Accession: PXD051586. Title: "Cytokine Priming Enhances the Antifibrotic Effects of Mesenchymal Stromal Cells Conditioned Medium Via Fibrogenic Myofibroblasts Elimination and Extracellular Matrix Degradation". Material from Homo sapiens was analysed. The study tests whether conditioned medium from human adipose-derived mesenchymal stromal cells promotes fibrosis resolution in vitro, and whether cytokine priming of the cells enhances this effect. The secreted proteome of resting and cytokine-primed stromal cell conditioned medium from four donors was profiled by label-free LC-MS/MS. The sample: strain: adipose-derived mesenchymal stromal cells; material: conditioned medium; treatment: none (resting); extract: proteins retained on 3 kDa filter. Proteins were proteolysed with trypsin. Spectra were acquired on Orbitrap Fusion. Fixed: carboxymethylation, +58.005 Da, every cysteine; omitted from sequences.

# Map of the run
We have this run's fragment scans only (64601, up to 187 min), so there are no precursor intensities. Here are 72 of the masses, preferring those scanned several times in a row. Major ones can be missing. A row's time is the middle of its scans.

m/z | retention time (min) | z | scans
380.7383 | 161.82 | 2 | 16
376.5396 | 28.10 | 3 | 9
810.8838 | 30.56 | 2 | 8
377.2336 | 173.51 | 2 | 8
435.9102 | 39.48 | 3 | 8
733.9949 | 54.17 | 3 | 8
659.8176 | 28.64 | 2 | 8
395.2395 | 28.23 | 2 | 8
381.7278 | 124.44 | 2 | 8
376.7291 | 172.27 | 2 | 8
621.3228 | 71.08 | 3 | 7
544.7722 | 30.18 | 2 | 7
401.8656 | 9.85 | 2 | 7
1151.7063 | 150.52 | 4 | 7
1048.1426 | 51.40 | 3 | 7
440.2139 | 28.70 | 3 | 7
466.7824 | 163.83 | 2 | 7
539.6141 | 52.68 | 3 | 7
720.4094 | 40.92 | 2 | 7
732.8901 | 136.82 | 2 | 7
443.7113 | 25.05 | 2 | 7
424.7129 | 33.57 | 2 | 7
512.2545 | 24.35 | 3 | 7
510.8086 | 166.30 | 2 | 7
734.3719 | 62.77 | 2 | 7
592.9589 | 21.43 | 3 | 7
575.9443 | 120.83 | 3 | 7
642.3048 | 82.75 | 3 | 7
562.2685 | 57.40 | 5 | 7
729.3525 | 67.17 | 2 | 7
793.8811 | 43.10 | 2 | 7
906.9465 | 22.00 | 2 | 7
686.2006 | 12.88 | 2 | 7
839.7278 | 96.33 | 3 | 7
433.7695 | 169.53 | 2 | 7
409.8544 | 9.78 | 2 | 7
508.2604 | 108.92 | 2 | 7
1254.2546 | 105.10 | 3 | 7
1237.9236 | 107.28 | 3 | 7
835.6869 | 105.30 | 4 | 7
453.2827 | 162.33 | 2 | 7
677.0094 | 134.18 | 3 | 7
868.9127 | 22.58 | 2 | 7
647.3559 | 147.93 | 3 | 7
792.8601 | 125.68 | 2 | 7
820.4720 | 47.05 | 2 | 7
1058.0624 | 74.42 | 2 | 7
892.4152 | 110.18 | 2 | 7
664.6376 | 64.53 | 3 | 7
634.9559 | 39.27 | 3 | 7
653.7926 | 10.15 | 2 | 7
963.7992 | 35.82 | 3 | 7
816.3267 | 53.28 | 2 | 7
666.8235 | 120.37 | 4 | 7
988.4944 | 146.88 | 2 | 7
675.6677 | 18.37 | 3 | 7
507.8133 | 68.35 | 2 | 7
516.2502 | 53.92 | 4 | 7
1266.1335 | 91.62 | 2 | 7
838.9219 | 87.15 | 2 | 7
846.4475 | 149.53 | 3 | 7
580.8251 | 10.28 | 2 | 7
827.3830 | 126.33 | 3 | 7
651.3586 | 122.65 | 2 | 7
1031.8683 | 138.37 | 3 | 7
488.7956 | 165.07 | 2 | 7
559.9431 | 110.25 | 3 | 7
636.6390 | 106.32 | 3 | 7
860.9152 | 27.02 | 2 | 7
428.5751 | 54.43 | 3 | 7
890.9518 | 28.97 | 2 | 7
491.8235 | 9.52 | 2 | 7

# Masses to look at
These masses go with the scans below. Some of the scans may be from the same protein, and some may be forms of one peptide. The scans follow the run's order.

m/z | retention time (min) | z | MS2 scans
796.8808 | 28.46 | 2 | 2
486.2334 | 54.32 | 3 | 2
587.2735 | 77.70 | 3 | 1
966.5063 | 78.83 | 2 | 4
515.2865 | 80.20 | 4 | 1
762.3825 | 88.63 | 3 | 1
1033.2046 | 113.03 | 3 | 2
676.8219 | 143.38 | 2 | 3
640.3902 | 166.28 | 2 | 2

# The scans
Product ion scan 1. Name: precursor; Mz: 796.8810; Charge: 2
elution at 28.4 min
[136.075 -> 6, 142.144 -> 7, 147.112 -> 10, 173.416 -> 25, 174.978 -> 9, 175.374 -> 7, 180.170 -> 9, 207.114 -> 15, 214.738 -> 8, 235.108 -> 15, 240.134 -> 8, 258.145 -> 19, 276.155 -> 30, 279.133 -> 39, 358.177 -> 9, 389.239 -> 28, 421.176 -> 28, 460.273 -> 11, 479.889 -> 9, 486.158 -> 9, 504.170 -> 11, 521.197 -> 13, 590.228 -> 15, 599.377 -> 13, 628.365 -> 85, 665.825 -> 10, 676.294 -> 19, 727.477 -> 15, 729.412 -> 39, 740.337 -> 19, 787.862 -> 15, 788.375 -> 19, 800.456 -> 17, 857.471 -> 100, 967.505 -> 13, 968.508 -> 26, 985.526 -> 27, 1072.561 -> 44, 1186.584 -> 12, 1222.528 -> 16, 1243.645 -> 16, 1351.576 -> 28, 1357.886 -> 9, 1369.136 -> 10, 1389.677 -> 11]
Candidate: FSDGNSQGATPAAIEK
Reliability: high, 99%
From: Collagen alpha-1(VI) chain (COL6A1, P12109)
Peak assignments: y(1)+ = 147.112, y(2)+ = 276.155, y(3)+ = 389.239, y(4)+ = 460.273, y(6)+ = 628.365, y(7)+ = 729.412, y(8)+ = 800.456, y(9)+ = 857.471, y(10)+ = 985.526, y(11)+ = 1072.561, b(2)+ = 235.108, b(5)+ = 521.197, y(2)-H2O+ = 258.145, y(10)-H2O+ = 967.505, y(10)-NH3+ = 968.508, b(5)-NH3+ = 504.170, b(6)-H2O+ = 590.228, a(2)+ = 207.114, precursor-H2O++ = 787.862, precursor-NH3++ = 788.375, int(PAA) = 240.134

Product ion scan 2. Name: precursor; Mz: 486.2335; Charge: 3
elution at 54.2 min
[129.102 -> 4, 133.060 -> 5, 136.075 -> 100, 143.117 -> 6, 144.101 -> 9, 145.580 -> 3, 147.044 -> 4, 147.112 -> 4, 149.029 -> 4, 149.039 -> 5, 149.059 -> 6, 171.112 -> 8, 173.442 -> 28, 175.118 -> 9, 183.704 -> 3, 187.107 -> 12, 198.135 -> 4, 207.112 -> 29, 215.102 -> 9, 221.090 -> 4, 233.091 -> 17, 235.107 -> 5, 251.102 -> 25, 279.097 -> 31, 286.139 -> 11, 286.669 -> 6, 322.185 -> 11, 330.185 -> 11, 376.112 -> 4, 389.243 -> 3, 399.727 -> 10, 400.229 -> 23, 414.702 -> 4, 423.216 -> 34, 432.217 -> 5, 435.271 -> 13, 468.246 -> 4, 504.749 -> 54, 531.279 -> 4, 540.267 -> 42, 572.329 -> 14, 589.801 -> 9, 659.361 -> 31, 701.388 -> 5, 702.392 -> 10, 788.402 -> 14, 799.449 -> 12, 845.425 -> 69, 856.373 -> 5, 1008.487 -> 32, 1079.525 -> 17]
Candidate: YDVAYGESHLFR
Reliability: high, 99%
From: Collagen alpha-1(VI) chain (COL6A1, P12109)
Peak assignments: y(1)+ = 175.118, y(2)+ = 322.185, y(3)+ = 435.271, y(4)+ = 572.329, y(4)++ = 286.669, y(5)+ = 659.361, y(5)++ = 330.185, y(6)+ = 788.402, y(7)+ = 845.425, y(7)++ = 423.216, y(8)+ = 1008.487, y(8)++ = 504.749, y(9)+ = 1079.525, y(9)++ = 540.267, y(10)++ = 589.801, b(2)+ = 279.097, y(7)-NH3++ = 414.702, a(2)+ = 251.102, int(VA-CO) = 143.117, int(VA) = 171.112, int(DV-CO) = 187.107, int(AY-CO) = 207.112, int(DV) = 215.102, int(YG) = 221.090, int(AY) = 235.107, int(DVA) = 286.139, Imm-Y = 136.075

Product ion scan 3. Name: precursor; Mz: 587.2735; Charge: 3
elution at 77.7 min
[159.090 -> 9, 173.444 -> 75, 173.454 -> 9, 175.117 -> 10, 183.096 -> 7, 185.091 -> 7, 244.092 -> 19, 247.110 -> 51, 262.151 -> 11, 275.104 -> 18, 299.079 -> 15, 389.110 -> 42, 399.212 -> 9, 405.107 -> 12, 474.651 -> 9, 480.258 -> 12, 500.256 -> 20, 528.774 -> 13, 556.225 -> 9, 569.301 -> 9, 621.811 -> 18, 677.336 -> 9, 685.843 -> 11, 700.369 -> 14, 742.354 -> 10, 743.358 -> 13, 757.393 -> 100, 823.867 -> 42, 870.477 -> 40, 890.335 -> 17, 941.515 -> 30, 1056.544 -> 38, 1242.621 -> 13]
Candidate: ICDQWDALGSLTHSR
Reliability: high, 99%
From: Alpha-actinin-4 (ACTN4, O43707)
Peak assignments: y(1)+ = 175.117, y(2)+ = 262.151, y(3)+ = 399.212, y(4)+ = 500.256, y(6)+ = 700.369, y(7)+ = 757.393, y(8)+ = 870.477, y(9)+ = 941.515, y(10)+ = 1056.544, y(10)++ = 528.774, y(11)+ = 1242.621, y(11)++ = 621.811, y(12)++ = 685.843, y(13)++ = 743.358, y(14)++ = 823.867, b(2)+ = 275.104, b(7)+ = 890.335, y(12)-NH3++ = 677.336, a(2)+ = 247.110, int(DQ) = 244.092, int(CDQ) = 405.107, Imm-W = 159.090

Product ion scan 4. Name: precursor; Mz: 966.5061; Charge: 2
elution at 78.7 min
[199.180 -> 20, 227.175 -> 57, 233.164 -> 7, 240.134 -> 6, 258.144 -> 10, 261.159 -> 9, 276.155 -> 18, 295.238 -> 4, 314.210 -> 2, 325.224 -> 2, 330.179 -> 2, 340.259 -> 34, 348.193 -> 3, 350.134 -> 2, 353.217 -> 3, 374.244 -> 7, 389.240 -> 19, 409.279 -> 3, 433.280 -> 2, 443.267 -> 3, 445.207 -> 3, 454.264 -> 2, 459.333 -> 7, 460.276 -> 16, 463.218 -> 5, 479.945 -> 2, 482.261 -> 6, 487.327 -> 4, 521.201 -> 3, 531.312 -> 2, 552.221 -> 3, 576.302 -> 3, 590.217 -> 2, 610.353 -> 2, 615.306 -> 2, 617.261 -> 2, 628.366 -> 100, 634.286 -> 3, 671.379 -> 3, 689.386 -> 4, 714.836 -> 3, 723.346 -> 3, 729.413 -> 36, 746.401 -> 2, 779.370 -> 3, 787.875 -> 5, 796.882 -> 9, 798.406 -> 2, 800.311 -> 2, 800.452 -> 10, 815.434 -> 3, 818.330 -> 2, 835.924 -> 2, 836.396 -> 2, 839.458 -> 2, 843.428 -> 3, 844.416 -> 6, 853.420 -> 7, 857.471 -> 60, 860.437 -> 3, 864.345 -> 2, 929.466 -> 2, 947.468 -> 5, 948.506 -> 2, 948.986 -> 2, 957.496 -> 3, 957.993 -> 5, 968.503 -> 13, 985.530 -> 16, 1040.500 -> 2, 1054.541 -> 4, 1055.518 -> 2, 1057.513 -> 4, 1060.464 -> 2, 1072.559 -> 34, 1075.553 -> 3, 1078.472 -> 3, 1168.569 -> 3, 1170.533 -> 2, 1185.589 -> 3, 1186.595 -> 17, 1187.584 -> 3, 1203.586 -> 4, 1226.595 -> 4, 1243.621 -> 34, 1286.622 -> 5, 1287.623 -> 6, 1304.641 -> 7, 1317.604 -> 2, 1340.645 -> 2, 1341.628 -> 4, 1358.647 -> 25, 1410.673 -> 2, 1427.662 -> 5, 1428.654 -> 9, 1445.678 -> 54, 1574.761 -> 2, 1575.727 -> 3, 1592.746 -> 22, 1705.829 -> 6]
Compared with scan 1, this peptide measures about 339.25 Da heavier. Recurring here: scan 1's y(3)+, y(4)+, y(6)+, y(7)+, y(8)+, y(9)+, y(10)+ and y(11)+. Shifted by that mass: that scan's b(5)+ to 860.437 (b(8)+ here).
Candidate: LLLFSDGNSQGATPAAIEK
Reliability: high, 99%
From: Collagen alpha-1(VI) chain (COL6A1, P12109)
Peak assignments: y(2)+ = 276.155, y(3)+ = 389.240, y(4)+ = 460.276, y(5)+ = 531.312, y(6)+ = 628.366, y(7)+ = 729.413, y(8)+ = 800.452, y(9)+ = 857.471, y(10)+ = 985.530, y(11)+ = 1072.559, y(12)+ = 1186.595, y(13)+ = 1243.621, y(14)+ = 1358.647, y(15)+ = 1445.678, y(15)++ = 723.346, y(16)+ = 1592.746, y(16)++ = 796.882, y(17)+ = 1705.829, y(17)++ = 853.420, b(2)+ = 227.175, b(3)+ = 340.259, b(4)+ = 487.327, b(6)+ = 689.386, b(7)+ = 746.401, b(8)+ = 860.437, b(9)+ = 947.468, b(10)+ = 1075.553, b(12)+ = 1203.586, b(13)+ = 1304.641, y(2)-H2O+ = 258.144, y(6)-H2O+ = 610.353, y(9)-H2O+ = 839.458, y(10)-NH3+ = 968.503, y(11)-H2O+ = 1054.541, y(11)-NH3+ = 1055.518, y(13)-NH3+ = 1226.595, y(14)-H2O+ = 1340.645, y(14)-NH3+ = 1341.628, y(15)-H2O+ = 1427.662, y(15)-NH3+ = 1428.654, y(15)-NH3++ = 714.836, y(16)-H2O+ = 1574.761, y(16)-NH3+ = 1575.727, y(16)-H2O++ = 787.875, y(17)-H2O++ = 844.416, b(6)-H2O+ = 671.379, b(8)-NH3+ = 843.428, b(9)-H2O+ = 929.466, b(10)-H2O+ = 1057.513, b(12)-H2O+ = 1185.589, b(13)-H2O+ = 1286.622, b(13)-NH3+ = 1287.623, a(2)+ = 199.180, a(4)+ = 459.333, precursor-H2O++ = 957.496, precursor-NH3++ = 957.993, int(LF-CO) = 233.164, int(PAA) = 240.134, int(LF) = 261.159, int(LFS-H2O) = 330.179, int(LFS) = 348.193, int(FSD) = 350.134, int(PAAI) = 353.217, int(LLF) = 374.244, int(LFSD) = 463.218, int(PAAIE) = 482.261

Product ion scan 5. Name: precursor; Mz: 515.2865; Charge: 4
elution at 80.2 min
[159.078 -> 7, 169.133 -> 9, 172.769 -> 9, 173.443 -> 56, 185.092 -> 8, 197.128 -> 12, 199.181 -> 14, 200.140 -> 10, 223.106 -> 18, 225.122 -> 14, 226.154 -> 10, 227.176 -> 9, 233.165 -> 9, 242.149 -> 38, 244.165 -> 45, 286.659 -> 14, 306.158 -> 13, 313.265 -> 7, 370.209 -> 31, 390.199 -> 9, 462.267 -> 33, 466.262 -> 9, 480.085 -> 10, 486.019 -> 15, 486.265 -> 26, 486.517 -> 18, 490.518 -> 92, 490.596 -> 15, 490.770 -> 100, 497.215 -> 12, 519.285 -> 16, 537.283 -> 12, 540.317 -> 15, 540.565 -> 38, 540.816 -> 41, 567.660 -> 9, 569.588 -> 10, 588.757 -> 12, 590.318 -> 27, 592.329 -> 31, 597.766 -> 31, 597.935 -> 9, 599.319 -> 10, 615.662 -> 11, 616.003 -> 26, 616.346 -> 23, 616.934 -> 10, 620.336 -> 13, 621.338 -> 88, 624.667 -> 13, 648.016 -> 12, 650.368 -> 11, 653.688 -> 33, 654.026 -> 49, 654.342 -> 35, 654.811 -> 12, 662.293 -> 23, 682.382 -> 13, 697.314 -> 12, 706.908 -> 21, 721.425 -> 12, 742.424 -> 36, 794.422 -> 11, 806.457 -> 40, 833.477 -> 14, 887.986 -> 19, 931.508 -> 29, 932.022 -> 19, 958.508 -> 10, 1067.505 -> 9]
Candidate: VPSYQALLRGVFHQTVSR
Reliability: high, 99%
From: Collagen alpha-1(VI) chain (COL6A1, P12109)
Peak assignments: y(4)+ = 462.267, y(5)+ = 590.318, y(11)++ = 650.368, y(12)++ = 706.908, y(13)++ = 742.424, y(14)++ = 806.457, y(15)++ = 887.986, y(15)+++ = 592.329, y(16)++ = 931.508, y(16)+++ = 621.338, y(17)+++ = 653.688, y(17)++++ = 490.518, b(2)+ = 197.128, y(5)-H2O++ = 286.659, a(2)+ = 169.133, y(17)++++ 13C = 490.770, y(17)+++ 13C = 654.026

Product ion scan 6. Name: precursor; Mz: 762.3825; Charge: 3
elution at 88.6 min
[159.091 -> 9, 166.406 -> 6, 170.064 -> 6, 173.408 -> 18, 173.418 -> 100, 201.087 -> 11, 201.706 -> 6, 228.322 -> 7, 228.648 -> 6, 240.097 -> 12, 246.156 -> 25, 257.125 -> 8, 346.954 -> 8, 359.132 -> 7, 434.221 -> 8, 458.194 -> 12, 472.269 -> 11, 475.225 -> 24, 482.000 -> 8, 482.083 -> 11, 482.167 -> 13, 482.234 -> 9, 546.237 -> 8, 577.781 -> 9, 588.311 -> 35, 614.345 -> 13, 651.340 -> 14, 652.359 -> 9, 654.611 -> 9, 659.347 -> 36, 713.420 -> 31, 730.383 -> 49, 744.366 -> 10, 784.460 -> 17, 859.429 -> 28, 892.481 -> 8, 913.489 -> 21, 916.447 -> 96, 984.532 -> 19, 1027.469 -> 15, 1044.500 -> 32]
Candidate: TKLEAAVAEAEQQGEAALNDAR
Reliability: high, 99%
Peak assignments: y(2)+ = 246.156, y(4)+ = 475.225, y(5)+ = 588.311, y(6)+ = 659.347, y(7)+ = 730.383, y(8)+ = 859.429, y(9)+ = 916.447, y(10)+ = 1044.500, b(4)+ = 472.269, b(6)+ = 614.345, b(7)+ = 713.420, b(8)+ = 784.460, b(9)+ = 913.489, b(10)+ = 984.532, y(4)-NH3+ = 458.194, y(10)-NH3+ = 1027.469, y(11)-H2O++ = 577.781, int(EA) = 201.087, int(QQ) = 257.125

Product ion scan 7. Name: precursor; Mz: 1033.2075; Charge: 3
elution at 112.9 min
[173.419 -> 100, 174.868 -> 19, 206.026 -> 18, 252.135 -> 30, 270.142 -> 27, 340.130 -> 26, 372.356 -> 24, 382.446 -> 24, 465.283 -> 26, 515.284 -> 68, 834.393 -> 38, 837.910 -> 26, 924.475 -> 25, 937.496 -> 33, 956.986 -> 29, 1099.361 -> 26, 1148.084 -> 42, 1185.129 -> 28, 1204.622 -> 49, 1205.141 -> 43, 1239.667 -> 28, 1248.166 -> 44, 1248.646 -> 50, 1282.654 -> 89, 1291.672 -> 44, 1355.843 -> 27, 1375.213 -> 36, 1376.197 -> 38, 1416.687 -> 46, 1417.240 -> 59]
Candidate: no reliable match

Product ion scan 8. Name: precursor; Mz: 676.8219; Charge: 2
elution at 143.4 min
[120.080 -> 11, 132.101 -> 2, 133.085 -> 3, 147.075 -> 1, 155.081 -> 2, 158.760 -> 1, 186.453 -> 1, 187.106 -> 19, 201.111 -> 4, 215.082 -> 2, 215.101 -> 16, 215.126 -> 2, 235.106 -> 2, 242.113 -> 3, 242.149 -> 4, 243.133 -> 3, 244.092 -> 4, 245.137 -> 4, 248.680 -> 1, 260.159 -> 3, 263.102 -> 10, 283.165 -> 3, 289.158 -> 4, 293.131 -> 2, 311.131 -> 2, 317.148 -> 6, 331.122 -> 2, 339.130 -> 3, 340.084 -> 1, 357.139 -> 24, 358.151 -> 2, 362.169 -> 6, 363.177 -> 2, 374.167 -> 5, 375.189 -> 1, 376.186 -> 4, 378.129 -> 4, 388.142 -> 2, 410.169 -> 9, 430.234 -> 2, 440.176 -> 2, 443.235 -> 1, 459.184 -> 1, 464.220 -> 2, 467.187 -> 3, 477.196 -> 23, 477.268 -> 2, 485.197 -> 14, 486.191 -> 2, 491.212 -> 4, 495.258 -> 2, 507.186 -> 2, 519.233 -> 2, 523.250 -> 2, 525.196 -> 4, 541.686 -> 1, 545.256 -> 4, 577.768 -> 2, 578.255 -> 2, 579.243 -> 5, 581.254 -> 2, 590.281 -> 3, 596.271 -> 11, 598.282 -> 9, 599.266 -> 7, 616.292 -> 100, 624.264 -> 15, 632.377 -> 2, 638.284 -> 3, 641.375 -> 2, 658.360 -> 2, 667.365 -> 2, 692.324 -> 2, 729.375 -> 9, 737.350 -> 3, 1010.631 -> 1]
Candidate: DVFDFIPGSDQL
Reliability: high, 99%
From: Collagen alpha-1(VI) chain (COL6A1, P12109)
Peak assignments: y(1)+ = 132.101, y(2)+ = 260.159, y(3)+ = 375.189, y(5)+ = 519.233, y(6)+ = 616.292, y(7)+ = 729.375, b(2)+ = 215.101, b(3)+ = 362.169, b(4)+ = 477.196, b(5)+ = 624.264, b(6)+ = 737.350, y(2)-H2O+ = 242.149, y(2)-NH3+ = 243.133, y(6)-H2O+ = 598.282, y(6)-NH3+ = 599.266, b(4)-H2O+ = 459.184, a(2)+ = 187.106, a(5)+ = 596.271, int(PG) = 155.081, int(FD-CO) = 235.106, int(PGS) = 242.113, int(DQ) = 244.092, int(FD) = 263.102, int(SDQ) = 331.122, int(PGSD) = 357.139, int(DFI) = 376.186, int(GSDQ) = 388.142, int(FDF) = 410.169, int(PGSDQ) = 485.197, int(FDFI) = 523.250, Imm-F = 120.080

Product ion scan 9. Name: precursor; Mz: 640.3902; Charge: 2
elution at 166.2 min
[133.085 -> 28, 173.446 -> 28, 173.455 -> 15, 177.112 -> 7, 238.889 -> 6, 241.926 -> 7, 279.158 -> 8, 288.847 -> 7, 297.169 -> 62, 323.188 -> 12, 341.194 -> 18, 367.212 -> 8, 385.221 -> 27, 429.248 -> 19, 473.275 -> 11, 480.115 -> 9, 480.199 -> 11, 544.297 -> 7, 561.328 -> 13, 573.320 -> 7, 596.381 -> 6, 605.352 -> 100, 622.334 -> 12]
Candidate: no reliable match

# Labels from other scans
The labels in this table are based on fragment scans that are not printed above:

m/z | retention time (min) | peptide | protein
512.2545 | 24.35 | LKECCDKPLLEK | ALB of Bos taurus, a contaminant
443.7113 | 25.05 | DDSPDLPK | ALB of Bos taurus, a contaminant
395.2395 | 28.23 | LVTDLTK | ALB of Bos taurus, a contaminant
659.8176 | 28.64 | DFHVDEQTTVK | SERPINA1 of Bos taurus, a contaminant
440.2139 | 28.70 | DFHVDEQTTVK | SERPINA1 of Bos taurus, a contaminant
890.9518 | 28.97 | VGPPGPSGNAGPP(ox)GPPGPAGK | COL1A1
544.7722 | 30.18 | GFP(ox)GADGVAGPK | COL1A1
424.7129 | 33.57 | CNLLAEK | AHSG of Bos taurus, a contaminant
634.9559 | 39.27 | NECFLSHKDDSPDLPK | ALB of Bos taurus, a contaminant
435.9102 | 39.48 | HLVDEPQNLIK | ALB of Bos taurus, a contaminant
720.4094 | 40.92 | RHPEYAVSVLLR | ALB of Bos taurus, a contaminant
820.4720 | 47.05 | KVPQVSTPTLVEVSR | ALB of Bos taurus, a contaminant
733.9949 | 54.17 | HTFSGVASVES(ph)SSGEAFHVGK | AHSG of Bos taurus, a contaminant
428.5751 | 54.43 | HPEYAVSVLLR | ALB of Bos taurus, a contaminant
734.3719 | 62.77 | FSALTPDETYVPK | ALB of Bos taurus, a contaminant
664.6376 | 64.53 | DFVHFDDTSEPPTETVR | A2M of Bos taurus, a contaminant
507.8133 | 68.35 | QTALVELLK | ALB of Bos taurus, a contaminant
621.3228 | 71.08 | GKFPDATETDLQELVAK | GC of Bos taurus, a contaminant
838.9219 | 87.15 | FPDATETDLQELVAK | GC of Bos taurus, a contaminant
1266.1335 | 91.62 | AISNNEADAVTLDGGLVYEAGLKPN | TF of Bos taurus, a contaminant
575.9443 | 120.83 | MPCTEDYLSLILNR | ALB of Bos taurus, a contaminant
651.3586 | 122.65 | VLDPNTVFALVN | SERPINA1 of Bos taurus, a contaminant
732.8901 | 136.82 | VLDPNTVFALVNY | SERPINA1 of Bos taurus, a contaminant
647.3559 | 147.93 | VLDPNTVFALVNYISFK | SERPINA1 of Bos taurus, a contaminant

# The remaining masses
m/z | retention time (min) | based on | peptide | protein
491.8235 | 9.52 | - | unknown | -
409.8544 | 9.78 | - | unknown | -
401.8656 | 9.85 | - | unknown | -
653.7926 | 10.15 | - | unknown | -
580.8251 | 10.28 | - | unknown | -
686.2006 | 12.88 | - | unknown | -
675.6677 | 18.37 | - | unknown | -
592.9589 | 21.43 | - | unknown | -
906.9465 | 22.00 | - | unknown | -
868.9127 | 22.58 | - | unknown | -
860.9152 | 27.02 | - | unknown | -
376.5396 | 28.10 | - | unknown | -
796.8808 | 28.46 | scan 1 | FSDGNSQGATPAAIEK | COL6A1
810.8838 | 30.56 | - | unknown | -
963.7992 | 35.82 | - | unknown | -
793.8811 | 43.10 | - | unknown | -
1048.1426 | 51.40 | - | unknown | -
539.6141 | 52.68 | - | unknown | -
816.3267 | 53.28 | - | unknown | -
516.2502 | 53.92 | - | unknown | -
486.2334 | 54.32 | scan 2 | YDVAYGESHLFR | COL6A1
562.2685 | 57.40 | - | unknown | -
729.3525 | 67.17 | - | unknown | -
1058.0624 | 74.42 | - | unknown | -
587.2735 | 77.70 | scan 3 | ICDQWDALGSLTHSR | ACTN4
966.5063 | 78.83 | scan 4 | LLLFSDGNSQGATPAAIEK | COL6A1
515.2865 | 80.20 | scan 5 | VPSYQALLRGVFHQTVSR | COL6A1
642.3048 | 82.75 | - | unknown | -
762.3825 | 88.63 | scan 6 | TKLEAAVAEAEQQGEAALNDAR | -
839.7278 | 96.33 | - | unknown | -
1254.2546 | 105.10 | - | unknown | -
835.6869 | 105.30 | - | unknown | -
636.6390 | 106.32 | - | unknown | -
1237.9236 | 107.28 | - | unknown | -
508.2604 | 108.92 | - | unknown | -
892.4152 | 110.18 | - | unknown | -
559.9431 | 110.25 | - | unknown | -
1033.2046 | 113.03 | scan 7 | unknown | -
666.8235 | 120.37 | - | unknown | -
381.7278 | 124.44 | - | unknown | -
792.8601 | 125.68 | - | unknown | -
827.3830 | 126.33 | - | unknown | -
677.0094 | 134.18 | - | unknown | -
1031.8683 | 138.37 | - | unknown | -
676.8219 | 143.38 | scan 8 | DVFDFIPGSDQL | COL6A1
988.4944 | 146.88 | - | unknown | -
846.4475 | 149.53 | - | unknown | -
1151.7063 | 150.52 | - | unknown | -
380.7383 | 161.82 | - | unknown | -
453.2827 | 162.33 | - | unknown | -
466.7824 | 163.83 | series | likely a PEG-type polymer or detergent, in a series with steps of C2H4O | -
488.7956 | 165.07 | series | likely a PEG-type polymer or detergent, in a series with steps of C2H4O | -
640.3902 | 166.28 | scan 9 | unknown | -
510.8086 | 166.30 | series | likely a PEG-type polymer or detergent, in a series with steps of C2H4O | -
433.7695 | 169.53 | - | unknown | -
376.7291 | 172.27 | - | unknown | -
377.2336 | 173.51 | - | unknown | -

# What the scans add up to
- Scans 1, 2, 4, 5 and 8: 5 peptides of Collagen alpha-1(VI) chain (COL6A1, P12109). These scans cover residues 758-769, 939-957 and 994-1023 of its 1028 residues.